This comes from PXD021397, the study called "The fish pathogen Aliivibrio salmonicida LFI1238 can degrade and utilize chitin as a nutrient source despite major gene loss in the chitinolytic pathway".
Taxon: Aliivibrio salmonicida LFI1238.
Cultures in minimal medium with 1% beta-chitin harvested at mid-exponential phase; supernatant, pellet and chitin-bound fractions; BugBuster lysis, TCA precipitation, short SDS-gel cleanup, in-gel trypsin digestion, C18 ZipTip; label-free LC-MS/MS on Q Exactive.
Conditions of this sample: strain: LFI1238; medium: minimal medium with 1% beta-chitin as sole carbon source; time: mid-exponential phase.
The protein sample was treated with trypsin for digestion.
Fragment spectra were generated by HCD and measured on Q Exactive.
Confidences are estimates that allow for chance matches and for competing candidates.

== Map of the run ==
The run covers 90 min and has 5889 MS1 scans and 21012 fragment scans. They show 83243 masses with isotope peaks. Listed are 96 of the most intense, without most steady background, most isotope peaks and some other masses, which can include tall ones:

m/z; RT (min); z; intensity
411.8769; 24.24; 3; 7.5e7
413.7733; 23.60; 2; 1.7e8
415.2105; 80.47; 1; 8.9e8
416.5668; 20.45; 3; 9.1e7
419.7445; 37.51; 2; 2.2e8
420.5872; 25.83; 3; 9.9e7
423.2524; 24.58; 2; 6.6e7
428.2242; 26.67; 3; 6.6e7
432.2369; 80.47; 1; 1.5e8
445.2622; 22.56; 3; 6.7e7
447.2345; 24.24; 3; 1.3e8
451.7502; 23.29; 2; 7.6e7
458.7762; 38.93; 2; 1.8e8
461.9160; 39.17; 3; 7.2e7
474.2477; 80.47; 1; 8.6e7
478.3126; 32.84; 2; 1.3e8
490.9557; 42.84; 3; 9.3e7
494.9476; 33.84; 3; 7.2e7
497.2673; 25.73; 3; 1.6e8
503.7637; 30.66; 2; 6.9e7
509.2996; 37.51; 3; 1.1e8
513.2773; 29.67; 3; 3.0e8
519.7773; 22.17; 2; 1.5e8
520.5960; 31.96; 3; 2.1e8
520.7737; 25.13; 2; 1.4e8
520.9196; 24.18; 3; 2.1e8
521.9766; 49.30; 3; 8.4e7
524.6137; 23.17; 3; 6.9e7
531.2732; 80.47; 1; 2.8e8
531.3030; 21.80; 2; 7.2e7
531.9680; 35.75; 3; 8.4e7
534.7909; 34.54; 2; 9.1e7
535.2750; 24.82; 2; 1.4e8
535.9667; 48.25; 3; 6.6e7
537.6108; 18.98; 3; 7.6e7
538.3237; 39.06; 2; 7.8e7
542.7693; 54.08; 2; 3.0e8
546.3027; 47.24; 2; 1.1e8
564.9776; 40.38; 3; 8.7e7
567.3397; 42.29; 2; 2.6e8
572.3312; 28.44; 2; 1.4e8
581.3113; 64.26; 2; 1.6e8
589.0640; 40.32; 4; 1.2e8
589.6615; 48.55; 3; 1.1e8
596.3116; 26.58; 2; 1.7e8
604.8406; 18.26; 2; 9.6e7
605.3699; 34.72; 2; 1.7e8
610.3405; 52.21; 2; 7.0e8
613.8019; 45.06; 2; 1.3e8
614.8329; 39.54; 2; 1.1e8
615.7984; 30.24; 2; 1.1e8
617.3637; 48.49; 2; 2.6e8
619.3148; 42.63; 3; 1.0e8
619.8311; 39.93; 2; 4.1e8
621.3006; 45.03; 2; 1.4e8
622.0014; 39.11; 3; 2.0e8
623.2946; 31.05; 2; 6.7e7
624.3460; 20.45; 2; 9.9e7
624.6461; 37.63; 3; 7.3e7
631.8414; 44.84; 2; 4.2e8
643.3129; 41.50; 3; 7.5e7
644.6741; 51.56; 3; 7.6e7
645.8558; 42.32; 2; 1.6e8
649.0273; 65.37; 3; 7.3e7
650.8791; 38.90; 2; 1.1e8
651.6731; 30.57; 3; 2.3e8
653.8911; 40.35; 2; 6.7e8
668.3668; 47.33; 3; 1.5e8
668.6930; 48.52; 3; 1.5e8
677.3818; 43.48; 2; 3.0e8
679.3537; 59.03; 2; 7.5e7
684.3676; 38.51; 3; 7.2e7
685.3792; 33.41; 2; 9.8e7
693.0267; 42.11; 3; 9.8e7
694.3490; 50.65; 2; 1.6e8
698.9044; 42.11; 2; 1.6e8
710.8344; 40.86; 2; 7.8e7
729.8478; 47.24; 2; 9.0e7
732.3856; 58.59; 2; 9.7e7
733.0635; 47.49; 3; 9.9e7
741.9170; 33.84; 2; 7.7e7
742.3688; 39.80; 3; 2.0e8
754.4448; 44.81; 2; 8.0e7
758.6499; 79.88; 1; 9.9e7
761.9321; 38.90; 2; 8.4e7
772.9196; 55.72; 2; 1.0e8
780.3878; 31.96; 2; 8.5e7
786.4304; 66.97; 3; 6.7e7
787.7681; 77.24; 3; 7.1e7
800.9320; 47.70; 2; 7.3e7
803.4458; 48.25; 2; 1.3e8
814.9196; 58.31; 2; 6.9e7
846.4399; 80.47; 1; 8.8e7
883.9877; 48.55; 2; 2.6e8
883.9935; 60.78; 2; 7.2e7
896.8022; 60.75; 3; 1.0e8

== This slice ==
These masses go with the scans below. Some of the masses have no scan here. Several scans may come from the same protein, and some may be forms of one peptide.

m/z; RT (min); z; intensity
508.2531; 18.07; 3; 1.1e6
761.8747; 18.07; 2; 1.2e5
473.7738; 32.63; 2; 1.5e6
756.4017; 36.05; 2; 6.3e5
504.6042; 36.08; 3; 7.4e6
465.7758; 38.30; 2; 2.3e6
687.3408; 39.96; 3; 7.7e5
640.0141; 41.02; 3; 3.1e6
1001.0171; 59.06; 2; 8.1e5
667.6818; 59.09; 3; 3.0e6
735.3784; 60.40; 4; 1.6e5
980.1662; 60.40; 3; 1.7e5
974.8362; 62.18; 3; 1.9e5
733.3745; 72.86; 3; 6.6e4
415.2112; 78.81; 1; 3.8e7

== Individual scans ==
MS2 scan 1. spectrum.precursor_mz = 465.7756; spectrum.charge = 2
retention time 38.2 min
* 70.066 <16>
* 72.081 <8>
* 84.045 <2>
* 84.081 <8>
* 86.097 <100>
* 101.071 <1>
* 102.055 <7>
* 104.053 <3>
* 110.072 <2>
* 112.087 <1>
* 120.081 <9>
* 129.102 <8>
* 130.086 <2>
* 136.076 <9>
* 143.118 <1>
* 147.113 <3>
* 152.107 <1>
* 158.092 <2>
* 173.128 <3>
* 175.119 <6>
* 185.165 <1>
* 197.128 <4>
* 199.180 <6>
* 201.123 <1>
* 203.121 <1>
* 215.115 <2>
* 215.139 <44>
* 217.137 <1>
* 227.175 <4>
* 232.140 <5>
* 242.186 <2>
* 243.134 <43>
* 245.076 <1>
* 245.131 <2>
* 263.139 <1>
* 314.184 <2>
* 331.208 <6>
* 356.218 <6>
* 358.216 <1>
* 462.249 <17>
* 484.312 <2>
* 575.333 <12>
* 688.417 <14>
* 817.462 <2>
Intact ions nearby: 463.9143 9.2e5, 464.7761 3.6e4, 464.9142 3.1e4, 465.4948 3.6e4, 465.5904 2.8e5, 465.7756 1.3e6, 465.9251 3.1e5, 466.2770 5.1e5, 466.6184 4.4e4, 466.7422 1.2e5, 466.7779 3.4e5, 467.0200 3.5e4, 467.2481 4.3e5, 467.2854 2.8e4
Peaks accounted for: {"175.119": "y1", "232.140": "y2", "331.208": "y3", "462.249": "y4", "575.333": "y5", "688.417": "y6", "817.462": "y7", "243.134": "b2", "356.218": "b3", "158.092": "y1-NH3", "215.115": "y2-NH3", "314.184": "y3-NH3", "215.139": "a2", "199.180": "internal LL-CO", "217.137": "internal LM-CO", "227.175": "internal LL", "245.131": "internal LM", "358.216": "internal LLM", "72.081": "imm(V)", "84.045": "imm(E-H2O)", "86.097": "imm(L/I)", "102.055": "imm(E)", "104.053": "imm(M)", "112.087": "imm(R-NH3)"}
Best match: LELLMVGR [0.99]

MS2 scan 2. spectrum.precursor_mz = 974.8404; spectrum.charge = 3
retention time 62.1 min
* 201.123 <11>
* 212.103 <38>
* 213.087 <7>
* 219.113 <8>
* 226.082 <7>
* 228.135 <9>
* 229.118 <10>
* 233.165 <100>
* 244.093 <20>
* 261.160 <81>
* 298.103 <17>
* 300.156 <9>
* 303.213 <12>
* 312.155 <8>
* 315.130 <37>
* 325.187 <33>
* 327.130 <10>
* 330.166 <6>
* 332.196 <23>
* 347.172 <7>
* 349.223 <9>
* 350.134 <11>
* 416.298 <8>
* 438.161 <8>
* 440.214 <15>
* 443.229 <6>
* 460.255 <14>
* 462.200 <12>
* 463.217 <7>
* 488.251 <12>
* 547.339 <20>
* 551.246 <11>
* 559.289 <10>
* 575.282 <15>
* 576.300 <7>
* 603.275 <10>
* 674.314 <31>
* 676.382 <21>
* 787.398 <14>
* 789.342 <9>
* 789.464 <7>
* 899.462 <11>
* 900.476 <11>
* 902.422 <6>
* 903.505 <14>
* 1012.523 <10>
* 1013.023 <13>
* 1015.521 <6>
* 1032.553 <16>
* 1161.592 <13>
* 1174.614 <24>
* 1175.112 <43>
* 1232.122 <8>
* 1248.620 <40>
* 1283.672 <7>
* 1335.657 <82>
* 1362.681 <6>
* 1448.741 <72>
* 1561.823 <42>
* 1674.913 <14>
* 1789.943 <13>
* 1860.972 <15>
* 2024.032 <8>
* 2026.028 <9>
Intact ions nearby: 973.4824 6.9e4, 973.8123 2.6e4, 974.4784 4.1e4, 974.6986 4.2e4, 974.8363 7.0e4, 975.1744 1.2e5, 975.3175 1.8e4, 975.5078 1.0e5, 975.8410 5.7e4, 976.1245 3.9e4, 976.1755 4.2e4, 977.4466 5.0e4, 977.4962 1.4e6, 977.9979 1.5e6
Peaks accounted for: {"303.213": "y2", "416.298": "y3", "547.339": "y4", "676.382": "y5", "789.464": "y6", "903.505": "y7", "1032.553": "y8", "1161.592": "y9", "1248.620": "y10", "1335.657": "y11", "1448.741": "y12", "1561.823": "y13", "1674.913": "y14", "1789.943": "y15", "1860.972": "y16", "2024.032": "y17", "1012.523": "y17²⁺", "1174.614": "y20²⁺", "1232.122": "y21²⁺", "261.160": "b2", "332.196": "b3", "460.255": "b4", "575.282": "b5", "899.462": "b8", "1015.521": "y8-NH3", "443.229": "b4-NH3", "233.165": "a2", "201.123": "internal LS", "212.103": "internal PN", "213.087": "internal DP", "219.113": "internal FA", "228.135": "internal NL", "229.118": "internal DI", "244.093": "internal QD", "300.156": "internal ADI", "315.130": "internal AQD", "325.187": "internal PNL", "327.130": "internal DPN", "347.172": "internal FAQ", "350.134": "internal YAD", "440.214": "internal DPNL", "462.200": "internal FAQD", "463.217": "internal LYAD", "488.251": "internal PNLY", "559.289": "internal PNLYA", "674.314": "internal PNLYAD", "1013.023": "y17²⁺ M+1", "1175.112": "y20²⁺ M+1"}
Best match: LFAQDPNLYADIILSSEENIEMIKR [0.99]

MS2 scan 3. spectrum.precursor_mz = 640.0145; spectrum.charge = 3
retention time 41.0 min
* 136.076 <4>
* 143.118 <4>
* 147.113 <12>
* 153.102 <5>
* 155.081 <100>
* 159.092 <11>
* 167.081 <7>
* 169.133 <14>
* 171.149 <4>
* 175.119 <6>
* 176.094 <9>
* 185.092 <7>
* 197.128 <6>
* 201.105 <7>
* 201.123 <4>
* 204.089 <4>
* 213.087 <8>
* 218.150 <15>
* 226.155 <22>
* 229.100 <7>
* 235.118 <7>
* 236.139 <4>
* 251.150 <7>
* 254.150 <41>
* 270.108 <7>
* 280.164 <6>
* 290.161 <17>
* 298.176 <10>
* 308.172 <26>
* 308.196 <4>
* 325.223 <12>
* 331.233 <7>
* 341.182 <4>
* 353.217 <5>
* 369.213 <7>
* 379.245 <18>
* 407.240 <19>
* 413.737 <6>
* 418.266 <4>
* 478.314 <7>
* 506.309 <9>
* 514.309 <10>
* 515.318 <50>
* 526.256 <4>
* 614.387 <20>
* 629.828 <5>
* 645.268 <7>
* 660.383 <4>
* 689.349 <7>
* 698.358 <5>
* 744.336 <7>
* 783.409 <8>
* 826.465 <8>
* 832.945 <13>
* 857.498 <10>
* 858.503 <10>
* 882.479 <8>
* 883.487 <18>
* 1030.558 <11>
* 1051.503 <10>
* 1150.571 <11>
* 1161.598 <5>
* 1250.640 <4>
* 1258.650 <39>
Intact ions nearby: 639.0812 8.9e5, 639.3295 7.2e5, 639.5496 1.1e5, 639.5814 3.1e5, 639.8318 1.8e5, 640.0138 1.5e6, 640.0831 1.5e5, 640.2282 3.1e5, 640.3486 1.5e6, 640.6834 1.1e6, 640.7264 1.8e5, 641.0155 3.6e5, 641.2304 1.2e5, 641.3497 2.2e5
Peaks accounted for: {"147.113": "y1", "218.150": "y2", "331.233": "y3", "418.266": "y4", "515.318": "y5", "614.387": "y6", "826.465": "y8", "413.737": "y8²⁺", "883.487": "y9", "1030.558": "y10", "1161.598": "y11", "1258.650": "y12", "629.828": "y12²⁺", "698.358": "y13²⁺", "783.409": "y15²⁺", "832.945": "y16²⁺", "882.479": "y17²⁺", "155.081": "b2", "254.150": "b3", "353.217": "b4", "660.383": "b7", "201.123": "y2-NH3", "689.349": "y13-H2O²⁺", "236.139": "b3-H2O", "226.155": "a3", "325.223": "a4", "167.081": "internal PS-H2O", "169.133": "internal PV-CO", "185.092": "internal PS", "197.128": "internal PV", "201.105": "internal PM-CO", "213.087": "internal PD", "229.100": "internal PM", "235.118": "internal HP", "251.150": "internal LH", "270.108": "internal GPD", "280.164": "internal PSL-H2O", "298.176": "internal PSL", "308.172": "internal GLH", "369.213": "internal PSLA", "407.240": "internal VGLH", "645.268": "internal PMFGPD"}
Best match: GPVVGLHPMFGPDVPSLAK [0.99]

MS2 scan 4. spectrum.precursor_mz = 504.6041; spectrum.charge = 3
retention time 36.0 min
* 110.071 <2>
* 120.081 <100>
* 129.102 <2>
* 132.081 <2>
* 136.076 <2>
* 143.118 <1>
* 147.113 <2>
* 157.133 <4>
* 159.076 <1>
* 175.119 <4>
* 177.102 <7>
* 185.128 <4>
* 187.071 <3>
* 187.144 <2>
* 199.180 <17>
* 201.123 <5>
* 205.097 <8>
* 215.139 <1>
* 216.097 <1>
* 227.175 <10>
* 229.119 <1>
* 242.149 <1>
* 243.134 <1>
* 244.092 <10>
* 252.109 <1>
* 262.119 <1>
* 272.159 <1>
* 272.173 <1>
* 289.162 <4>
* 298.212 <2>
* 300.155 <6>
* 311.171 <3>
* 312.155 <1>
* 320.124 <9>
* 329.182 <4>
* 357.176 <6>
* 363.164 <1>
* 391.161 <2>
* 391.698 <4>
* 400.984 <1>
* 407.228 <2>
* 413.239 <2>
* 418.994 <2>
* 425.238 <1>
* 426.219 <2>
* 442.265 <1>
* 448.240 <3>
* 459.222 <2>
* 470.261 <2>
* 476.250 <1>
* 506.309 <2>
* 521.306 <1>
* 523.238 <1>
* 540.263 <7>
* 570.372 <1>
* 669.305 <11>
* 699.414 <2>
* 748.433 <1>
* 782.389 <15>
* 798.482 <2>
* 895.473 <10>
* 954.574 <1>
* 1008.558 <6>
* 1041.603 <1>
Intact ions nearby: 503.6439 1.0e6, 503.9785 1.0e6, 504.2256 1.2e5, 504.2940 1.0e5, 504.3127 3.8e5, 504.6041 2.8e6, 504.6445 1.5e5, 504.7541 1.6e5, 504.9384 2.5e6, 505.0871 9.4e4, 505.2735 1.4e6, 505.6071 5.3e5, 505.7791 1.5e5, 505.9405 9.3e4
Peaks accounted for: {"175.119": "y1", "289.162": "y2", "426.219": "y3", "540.263": "y4", "669.305": "y5", "782.389": "y6", "391.698": "y6²⁺", "895.473": "y7", "448.240": "y7²⁺", "1008.558": "y8", "205.097": "b2", "320.124": "b3", "391.161": "b4", "523.238": "y4-NH3", "262.119": "y4-NH3²⁺", "177.102": "a2", "363.164": "a4", "157.133": "internal AI-CO", "159.076": "internal DA-CO", "185.128": "internal AI", "187.071": "internal DA", "215.139": "internal LE-CO", "216.097": "internal EN-CO", "243.134": "internal LE", "244.092": "internal EN", "252.109": "internal NH", "300.155": "internal DAI", "357.176": "internal LEN", "413.239": "internal DAIL", "470.261": "internal LLEN", "110.071": "imm(H)", "120.081": "imm(F)"}
Best match: FGDAILLLENHNR [0.99]
Probably mixed in: ILAGISGVVEAVKPR [z=3] - b2 227.175, y2 272.173, b3 298.212, y5 570.372, y6 699.414, y7 798.482, y9 954.574, y10 1041.603

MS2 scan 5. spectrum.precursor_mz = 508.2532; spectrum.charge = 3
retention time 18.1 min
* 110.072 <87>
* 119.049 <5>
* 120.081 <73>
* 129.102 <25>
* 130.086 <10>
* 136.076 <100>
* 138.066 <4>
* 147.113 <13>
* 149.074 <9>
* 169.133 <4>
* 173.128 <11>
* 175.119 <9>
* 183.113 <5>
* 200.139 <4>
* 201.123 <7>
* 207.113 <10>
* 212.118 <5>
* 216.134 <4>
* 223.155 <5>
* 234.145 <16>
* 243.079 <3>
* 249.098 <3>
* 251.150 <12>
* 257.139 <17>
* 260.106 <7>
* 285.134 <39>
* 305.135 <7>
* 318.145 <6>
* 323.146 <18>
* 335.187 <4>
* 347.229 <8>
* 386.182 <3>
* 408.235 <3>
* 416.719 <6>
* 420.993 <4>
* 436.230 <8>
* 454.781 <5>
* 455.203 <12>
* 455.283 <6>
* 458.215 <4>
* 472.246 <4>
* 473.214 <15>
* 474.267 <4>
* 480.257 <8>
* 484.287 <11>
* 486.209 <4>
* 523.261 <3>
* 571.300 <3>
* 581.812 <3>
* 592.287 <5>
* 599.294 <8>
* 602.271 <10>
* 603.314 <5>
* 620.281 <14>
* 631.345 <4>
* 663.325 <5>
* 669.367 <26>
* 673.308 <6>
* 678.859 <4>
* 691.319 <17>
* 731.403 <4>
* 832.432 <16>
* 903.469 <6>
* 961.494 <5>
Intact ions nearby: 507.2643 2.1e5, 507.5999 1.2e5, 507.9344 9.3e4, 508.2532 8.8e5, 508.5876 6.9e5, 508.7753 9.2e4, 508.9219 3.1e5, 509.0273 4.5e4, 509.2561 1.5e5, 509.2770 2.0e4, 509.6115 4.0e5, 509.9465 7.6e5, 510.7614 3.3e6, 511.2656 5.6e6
Peaks accounted for: {"147.113": "y1", "234.145": "y2", "347.229": "y3", "484.287": "y4", "669.367": "y6", "335.187": "y6²⁺", "832.432": "y7", "416.719": "y7²⁺", "903.469": "y8", "285.134": "b2", "386.182": "b3", "473.214": "b4", "620.281": "b5", "691.319": "b6", "129.102": "y1-H2O", "130.086": "y1-NH3", "216.134": "y2-H2O", "455.203": "b4-H2O", "602.271": "b5-H2O", "673.308": "b6-H2O", "257.139": "a2", "592.287": "a5", "663.325": "a6", "173.128": "internal LS-CO", "183.113": "internal LS-H2O", "201.123": "internal LS", "223.155": "internal HL-CO", "251.150": "internal HL", "323.146": "internal GQH", "436.230": "internal GQHL", "486.209": "internal YGQH", "110.072": "imm(H)", "120.081": "imm(F)", "136.076": "imm(Y)"}
Best match: HFTSFAYGQHLSK [0.99]

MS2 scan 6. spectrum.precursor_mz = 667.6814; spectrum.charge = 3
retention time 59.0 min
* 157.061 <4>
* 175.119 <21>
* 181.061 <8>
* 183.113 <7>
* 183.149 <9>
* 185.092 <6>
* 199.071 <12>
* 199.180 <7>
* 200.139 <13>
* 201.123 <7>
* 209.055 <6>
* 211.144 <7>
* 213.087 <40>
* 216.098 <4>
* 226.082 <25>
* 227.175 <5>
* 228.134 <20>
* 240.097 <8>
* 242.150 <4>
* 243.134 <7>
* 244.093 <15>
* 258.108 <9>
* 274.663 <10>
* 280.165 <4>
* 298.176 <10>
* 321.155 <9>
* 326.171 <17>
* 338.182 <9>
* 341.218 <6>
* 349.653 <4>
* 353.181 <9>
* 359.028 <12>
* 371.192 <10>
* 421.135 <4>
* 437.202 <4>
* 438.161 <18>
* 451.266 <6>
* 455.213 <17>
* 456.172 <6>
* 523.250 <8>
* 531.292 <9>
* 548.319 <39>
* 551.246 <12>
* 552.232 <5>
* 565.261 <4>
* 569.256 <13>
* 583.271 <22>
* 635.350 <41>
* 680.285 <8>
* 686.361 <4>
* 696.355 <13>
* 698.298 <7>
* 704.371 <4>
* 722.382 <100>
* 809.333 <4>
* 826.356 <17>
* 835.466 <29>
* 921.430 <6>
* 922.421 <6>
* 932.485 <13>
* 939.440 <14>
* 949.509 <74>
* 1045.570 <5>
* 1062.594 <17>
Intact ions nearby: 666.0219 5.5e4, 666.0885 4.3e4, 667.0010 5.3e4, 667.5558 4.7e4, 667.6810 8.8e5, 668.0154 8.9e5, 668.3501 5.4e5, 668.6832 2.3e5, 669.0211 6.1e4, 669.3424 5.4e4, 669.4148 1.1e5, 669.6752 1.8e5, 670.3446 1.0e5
Peaks accounted for: {"175.119": "y1", "338.182": "y2", "451.266": "y3", "548.319": "y4", "274.663": "y4²⁺", "635.350": "y5", "722.382": "y6", "835.466": "y7", "949.509": "y8", "1062.594": "y9", "244.093": "b2", "456.172": "b4", "569.256": "b5", "698.298": "b6", "826.356": "b7", "939.440": "b8", "321.155": "y2-NH3", "531.292": "y4-NH3", "704.371": "y6-H2O", "353.181": "y6-NH3²⁺", "932.485": "y8-NH3", "1045.570": "y9-NH3", "226.082": "b2-H2O", "438.161": "b4-H2O", "551.246": "b5-H2O", "552.232": "b5-NH3", "680.285": "b6-H2O", "809.333": "b7-NH3", "921.430": "b8-H2O", "922.421": "b8-NH3", "216.098": "a2", "183.113": "internal LS-H2O", "183.149": "internal PI-CO", "185.092": "internal SP", "199.180": "internal LL-CO", "200.139": "internal LN-CO", "201.123": "internal LS", "211.144": "internal PI", "213.087": "internal PD", "227.175": "internal LL", "228.134": "internal LN", "240.097": "internal EQ-H2O", "242.150": "internal QL", "243.134": "internal IE", "258.108": "internal EQ", "280.165": "internal SPI-H2O", "298.176": "internal SPI", "326.171": "internal PDI", "341.218": "internal LLN", "371.192": "internal IEQ", "455.213": "internal PDIE", "583.271": "internal PDIEQ", "696.355": "internal PDIEQL"}
Best match: ENPDIEQLLNLSSPIYR [0.99]

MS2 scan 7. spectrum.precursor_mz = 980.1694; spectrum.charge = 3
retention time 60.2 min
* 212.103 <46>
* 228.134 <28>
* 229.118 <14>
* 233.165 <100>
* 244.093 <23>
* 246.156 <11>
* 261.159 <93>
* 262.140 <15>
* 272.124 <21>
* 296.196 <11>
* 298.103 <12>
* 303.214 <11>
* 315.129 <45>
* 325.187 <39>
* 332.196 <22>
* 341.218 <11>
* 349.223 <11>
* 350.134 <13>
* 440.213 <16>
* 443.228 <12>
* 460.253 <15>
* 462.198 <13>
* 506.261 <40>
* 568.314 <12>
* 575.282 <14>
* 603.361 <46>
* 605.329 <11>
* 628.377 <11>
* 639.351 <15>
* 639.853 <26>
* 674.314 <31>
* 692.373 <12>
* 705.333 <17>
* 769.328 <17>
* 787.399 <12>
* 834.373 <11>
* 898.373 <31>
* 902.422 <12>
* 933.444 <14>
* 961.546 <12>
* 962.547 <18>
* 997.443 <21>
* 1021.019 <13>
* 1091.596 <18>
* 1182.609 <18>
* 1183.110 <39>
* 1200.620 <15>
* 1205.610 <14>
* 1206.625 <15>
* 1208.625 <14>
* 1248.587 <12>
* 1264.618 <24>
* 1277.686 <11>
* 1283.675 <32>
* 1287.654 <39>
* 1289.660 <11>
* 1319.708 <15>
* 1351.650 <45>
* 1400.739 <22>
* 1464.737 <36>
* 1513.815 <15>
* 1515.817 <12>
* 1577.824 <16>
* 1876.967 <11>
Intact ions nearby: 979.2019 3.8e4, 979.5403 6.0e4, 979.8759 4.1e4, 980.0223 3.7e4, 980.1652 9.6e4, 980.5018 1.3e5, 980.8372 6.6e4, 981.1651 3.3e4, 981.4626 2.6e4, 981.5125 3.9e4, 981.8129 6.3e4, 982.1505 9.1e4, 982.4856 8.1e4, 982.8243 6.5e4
Relative to scan 2, the neutral mass is about 15.99 Da heavier. Shared peaks include that scan's b2, b3, b4, b5 and y2. Shifted by that mass: that scan's y5 to 692.373, y10 to 1264.618, y11 to 1351.650, y12 to 1464.737, y13 to 1577.824.
Peaks accounted for: {"303.214": "y2", "692.373": "y5", "1264.618": "y10", "1351.650": "y11", "1464.737": "y12", "1577.824": "y13", "1876.967": "y16", "1182.609": "y20²⁺", "261.159": "b2", "332.196": "b3", "460.253": "b4", "575.282": "b5", "1248.587": "b11", "628.377": "y5-CH4SO", "1200.620": "y10-CH4SO", "1287.654": "y11-CH4SO", "1400.739": "y12-CH4SO", "1513.815": "y13-CH4SO", "443.228": "b4-NH3", "233.165": "a2", "315.129": "internal AQD", "325.187": "internal PNL", "350.134": "internal YAD", "440.213": "internal DPNL", "462.198": "internal FAQD", "674.314": "internal PNLYAD", "1183.110": "y20²⁺ M+1"}
Best match: LFAQDPNLYADIILSSEENIEM[Oxidation]IKR [0.99]

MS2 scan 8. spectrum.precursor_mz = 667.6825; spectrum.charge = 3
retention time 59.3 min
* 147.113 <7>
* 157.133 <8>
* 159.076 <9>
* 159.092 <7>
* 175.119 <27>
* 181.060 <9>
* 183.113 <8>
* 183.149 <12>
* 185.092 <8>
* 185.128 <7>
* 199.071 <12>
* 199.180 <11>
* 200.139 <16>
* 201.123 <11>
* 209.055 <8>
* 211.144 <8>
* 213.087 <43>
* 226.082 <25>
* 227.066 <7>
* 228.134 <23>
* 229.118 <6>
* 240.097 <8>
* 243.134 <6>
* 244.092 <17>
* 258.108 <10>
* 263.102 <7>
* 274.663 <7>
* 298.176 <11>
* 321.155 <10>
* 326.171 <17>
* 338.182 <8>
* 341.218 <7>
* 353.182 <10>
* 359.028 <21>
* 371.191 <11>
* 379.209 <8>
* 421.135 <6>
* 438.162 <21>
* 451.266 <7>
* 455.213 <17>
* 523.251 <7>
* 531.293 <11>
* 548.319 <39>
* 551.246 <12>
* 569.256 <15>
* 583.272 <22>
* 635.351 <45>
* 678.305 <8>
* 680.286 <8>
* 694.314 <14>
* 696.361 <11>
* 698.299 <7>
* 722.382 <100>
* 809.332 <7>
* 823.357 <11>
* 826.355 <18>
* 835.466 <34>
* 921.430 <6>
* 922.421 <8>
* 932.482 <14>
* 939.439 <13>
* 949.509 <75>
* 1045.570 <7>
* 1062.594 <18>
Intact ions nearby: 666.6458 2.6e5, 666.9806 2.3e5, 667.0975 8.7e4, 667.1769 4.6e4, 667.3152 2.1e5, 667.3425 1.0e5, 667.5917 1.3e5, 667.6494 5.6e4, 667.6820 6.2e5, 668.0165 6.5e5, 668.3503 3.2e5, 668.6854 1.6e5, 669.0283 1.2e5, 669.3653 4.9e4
Same precursor as scan 6 and at about the same time. Recurring here: scan 6's y3, y4, y4²⁺, y5, y6, y7, y8 and y9.
Peaks accounted for: {"175.119": "y1", "338.182": "y2", "451.266": "y3", "548.319": "y4", "274.663": "y4²⁺", "635.351": "y5", "722.382": "y6", "835.466": "y7", "949.509": "y8", "1062.594": "y9", "244.092": "b2", "569.256": "b5", "698.299": "b6", "826.355": "b7", "939.439": "b8", "321.155": "y2-NH3", "531.293": "y4-NH3", "353.182": "y6-NH3²⁺", "932.482": "y8-NH3", "1045.570": "y9-NH3", "226.082": "b2-H2O", "227.066": "b2-NH3", "438.162": "b4-H2O", "551.246": "b5-H2O", "680.286": "b6-H2O", "809.332": "b7-NH3", "921.430": "b8-H2O", "922.421": "b8-NH3", "183.113": "internal LS-H2O", "183.149": "internal PI-CO", "185.092": "internal SP", "200.139": "internal LN-CO", "201.123": "internal LS", "211.144": "internal PI", "213.087": "internal PD", "228.134": "internal LN", "229.118": "internal DI", "240.097": "internal EQ-H2O", "243.134": "internal IE", "258.108": "internal EQ", "298.176": "internal SPI", "326.171": "internal PDI", "341.218": "internal LLN", "371.191": "internal IEQ", "455.213": "internal PDIE", "583.272": "internal PDIEQ"}
Best match: ENPDIEQLLNLSSPIYR [0.99]

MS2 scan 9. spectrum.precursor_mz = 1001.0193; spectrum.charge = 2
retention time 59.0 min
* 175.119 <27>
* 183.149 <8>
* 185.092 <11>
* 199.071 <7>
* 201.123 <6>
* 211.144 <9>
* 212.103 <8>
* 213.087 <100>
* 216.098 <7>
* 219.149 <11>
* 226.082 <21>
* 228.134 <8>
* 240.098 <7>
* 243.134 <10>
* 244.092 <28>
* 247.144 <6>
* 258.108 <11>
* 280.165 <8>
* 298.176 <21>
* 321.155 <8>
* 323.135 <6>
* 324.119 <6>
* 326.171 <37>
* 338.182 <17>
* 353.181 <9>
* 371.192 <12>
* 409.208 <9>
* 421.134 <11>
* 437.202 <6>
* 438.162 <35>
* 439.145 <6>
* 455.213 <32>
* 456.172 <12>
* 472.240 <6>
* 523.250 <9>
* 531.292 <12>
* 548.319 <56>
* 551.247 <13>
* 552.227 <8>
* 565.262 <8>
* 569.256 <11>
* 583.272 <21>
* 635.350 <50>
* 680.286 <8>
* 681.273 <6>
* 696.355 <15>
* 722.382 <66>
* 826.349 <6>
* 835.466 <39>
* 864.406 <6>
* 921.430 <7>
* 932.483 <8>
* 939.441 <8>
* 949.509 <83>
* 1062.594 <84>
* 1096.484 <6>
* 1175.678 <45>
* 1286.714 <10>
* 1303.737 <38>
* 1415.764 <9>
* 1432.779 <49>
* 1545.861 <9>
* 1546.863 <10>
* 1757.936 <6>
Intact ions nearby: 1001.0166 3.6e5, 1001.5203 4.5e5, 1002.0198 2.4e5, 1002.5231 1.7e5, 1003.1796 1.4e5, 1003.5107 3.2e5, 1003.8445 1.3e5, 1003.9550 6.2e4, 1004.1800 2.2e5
The same neutral mass as scan 8, in a different charge state and at about the same time. Recurring here: that scan's y1, y2, y4, y5, y6, y7, y8 and y9.
Peaks accounted for: {"175.119": "y1", "338.182": "y2", "548.319": "y4", "635.350": "y5", "722.382": "y6", "835.466": "y7", "949.509": "y8", "1062.594": "y9", "1175.678": "y10", "1303.737": "y11", "1432.779": "y12", "1545.861": "y13", "1757.936": "y15", "244.092": "b2", "456.172": "b4", "569.256": "b5", "826.349": "b7", "939.441": "b8", "321.155": "y2-NH3", "531.292": "y4-NH3", "932.483": "y8-NH3", "1286.714": "y11-NH3", "1415.764": "y12-NH3", "226.082": "b2-H2O", "323.135": "b3-H2O", "324.119": "b3-NH3", "438.162": "b4-H2O", "439.145": "b4-NH3", "551.247": "b5-H2O", "552.227": "b5-NH3", "680.286": "b6-H2O", "681.273": "b6-NH3", "921.430": "b8-H2O", "216.098": "a2", "183.149": "internal PI-CO", "185.092": "internal SP", "201.123": "internal LS", "211.144": "internal PI", "212.103": "internal NP", "213.087": "internal PD", "228.134": "internal LN", "240.098": "internal EQ-H2O", "243.134": "internal IE", "258.108": "internal EQ", "280.165": "internal SPI-H2O", "298.176": "internal SPI", "326.171": "internal PDI", "353.181": "internal IEQ-H2O", "371.192": "internal IEQ", "455.213": "internal PDIE", "583.272": "internal PDIEQ", "696.355": "internal PDIEQL", "1546.863": "y13 M+1"}
Best match: ENPDIEQLLNLSSPIYR [0.99]

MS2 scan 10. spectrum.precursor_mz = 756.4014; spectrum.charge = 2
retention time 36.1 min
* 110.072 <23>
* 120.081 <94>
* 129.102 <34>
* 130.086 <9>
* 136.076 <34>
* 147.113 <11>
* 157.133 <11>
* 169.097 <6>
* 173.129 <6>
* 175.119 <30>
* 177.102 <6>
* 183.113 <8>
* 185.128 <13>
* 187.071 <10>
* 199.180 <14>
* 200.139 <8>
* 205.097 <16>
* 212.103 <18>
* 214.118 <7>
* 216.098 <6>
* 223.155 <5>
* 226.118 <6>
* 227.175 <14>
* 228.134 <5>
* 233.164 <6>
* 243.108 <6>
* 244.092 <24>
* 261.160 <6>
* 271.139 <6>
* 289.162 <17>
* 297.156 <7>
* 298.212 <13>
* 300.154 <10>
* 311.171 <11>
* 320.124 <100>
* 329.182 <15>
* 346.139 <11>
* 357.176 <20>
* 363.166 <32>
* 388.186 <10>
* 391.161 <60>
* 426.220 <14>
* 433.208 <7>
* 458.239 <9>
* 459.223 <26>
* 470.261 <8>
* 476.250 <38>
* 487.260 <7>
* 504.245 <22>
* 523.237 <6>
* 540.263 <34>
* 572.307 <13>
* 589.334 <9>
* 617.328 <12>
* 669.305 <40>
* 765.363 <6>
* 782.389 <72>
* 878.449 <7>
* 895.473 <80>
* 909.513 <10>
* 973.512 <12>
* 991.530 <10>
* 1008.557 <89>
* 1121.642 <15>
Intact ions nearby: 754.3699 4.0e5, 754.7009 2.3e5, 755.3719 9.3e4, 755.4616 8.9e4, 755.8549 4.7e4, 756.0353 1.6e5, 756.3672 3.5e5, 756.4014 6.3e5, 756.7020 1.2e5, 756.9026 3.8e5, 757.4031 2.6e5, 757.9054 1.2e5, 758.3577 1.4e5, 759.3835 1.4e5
The same neutral mass as scan 4, at another charge and at about the same time. The peaks in common include scan 4's y1, y2, y3, y4, y5, y6, y7 and y8.
Peaks accounted for: {"175.119": "y1", "289.162": "y2", "426.220": "y3", "540.263": "y4", "669.305": "y5", "782.389": "y6", "895.473": "y7", "1008.557": "y8", "1121.642": "y9", "205.097": "b2", "320.124": "b3", "391.161": "b4", "504.245": "b5", "617.328": "b6", "523.237": "y4-NH3", "765.363": "y6-NH3", "878.449": "y7-NH3", "991.530": "y8-NH3", "177.102": "a2", "363.166": "a4", "476.250": "a5", "589.334": "a6", "157.133": "internal AI-CO", "185.128": "internal AI", "187.071": "internal DA", "199.180": "internal IL-CO", "216.098": "internal EN-CO", "227.175": "internal IL", "244.092": "internal EN", "298.212": "internal AIL", "300.154": "internal DAI", "357.176": "internal LEN", "470.261": "internal LLEN", "110.072": "imm(H)", "120.081": "imm(F)"}
Best match: FGDAILLLENHNR [0.99]

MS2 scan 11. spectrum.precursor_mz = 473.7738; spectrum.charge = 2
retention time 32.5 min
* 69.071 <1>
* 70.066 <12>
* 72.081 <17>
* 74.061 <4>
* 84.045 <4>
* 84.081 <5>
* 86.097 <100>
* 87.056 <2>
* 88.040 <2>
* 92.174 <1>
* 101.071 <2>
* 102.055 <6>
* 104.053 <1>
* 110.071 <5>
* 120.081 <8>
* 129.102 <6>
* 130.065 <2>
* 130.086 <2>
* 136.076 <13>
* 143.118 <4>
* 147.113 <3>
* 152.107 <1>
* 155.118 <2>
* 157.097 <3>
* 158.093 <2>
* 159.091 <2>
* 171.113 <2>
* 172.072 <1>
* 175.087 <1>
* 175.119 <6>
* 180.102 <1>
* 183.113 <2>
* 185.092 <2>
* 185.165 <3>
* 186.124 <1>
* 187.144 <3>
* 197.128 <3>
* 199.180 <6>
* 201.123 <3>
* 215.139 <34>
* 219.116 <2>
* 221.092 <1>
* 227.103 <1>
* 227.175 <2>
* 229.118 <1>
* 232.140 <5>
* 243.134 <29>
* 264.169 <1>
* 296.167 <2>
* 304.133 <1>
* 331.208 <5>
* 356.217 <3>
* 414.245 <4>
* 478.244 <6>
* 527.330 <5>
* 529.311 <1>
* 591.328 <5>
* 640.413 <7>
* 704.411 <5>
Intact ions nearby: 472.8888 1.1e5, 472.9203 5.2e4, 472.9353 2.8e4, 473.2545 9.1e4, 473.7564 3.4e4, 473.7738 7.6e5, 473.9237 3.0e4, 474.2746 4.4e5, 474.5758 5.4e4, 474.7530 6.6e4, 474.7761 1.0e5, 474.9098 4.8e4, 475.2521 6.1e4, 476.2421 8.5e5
Compared with scan 1, the neutral mass is about 16.00 Da heavier. The peaks in common include scan 1's b2, b3, y1, y2 and y3. Shifted by that mass: that scan's y4 to 478.244, y5 to 591.328, y6 to 704.411.
Peaks accounted for: {"175.119": "y1", "232.140": "y2", "331.208": "y3", "478.244": "y4", "591.328": "y5", "296.167": "y5²⁺", "704.411": "y6", "243.134": "b2", "356.217": "b3", "158.093": "y1-NH3", "414.245": "y4-CH4SO", "527.330": "y5-CH4SO", "264.169": "y5-CH4SO²⁺", "640.413": "y6-CH4SO", "215.139": "a2", "129.102": "internal VG-CO", "157.097": "internal VG", "199.180": "internal LL-CO", "227.175": "internal LL", "304.133": "internal M[Oxidation]VG", "72.081": "imm(V)", "84.045": "imm(E-H2O)", "86.097": "imm(L/I)", "102.055": "imm(E)", "104.053": "imm(M)"}
Best match: LELLM[Oxidation]VGR [0.99]

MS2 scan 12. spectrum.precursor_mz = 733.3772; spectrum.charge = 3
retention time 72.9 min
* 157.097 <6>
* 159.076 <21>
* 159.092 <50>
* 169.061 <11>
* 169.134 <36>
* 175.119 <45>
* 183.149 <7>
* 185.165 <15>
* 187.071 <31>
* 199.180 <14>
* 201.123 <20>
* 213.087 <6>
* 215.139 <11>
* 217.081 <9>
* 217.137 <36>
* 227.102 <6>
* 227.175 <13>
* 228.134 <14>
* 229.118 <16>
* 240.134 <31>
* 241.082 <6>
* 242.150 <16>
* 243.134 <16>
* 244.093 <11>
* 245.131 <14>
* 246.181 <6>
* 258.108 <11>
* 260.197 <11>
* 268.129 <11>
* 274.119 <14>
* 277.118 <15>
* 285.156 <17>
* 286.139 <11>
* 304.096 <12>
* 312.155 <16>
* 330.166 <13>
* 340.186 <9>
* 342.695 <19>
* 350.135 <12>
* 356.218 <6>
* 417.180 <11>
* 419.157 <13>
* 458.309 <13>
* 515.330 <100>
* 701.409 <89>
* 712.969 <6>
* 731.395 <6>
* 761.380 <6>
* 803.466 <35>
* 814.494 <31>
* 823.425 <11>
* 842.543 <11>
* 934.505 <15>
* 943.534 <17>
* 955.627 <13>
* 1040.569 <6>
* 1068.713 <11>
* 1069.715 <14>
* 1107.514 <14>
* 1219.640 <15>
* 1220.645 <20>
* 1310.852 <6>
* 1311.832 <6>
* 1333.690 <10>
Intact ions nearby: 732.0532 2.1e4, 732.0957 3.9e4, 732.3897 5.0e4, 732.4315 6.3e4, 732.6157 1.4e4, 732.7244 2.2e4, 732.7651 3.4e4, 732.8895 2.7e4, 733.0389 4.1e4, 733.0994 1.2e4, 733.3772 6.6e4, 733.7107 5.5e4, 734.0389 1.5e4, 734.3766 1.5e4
Peaks accounted for: {"175.119": "y1", "458.309": "y4", "515.330": "y5", "701.409": "y6", "814.494": "y7", "943.534": "y8", "1333.690": "y11", "731.395": "y12²⁺", "187.071": "b2", "350.135": "b3", "1107.514": "b9", "342.695": "y6-NH3²⁺", "169.061": "b2-H2O", "419.157": "b4-H2O", "159.076": "a2", "215.139": "internal EI-CO", "242.150": "internal GAI", "243.134": "internal EI", "244.093": "internal DQ", "274.119": "internal SW", "277.118": "internal FE", "159.092": "imm(W)"}
Best match: DAYSWLKDQFEIWGAIVR picked at isotope +1 [0.99]

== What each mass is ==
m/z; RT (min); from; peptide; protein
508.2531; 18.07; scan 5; HFTSFAYGQHLSK; tyrA
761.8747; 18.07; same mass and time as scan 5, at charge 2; HFTSFAYGQHLSK; tyrA
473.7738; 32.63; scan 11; LELLM[Oxidation]VGR; tyrA
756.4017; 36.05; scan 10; FGDAILLLENHNR; tyrA
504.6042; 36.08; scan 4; FGDAILLLENHNR; tyrA
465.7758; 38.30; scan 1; LELLMVGR; tyrA
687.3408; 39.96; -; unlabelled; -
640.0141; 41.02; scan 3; GPVVGLHPMFGPDVPSLAK; tyrA
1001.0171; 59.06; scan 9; ENPDIEQLLNLSSPIYR; tyrA
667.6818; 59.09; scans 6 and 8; ENPDIEQLLNLSSPIYR; tyrA
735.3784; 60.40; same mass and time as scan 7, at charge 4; LFAQDPNLYADIILSSEENIEM[Oxidation]IKR; tyrA
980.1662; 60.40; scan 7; LFAQDPNLYADIILSSEENIEM[Oxidation]IKR; tyrA
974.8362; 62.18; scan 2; LFAQDPNLYADIILSSEENIEMIKR; tyrA
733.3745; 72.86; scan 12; DAYSWLKDQFEIWGAIVR picked at isotope +1; tyrA
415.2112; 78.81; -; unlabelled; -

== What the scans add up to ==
- Scans 1, 2, 3, 4, 5, 6, 7, 8, 9, 10, 11 and 12: 7 peptides of T-protein (tyrA, B6EGC4). These scans cover residues 191-209, 221-238, 257-319 and 324-336 of its 377 residues.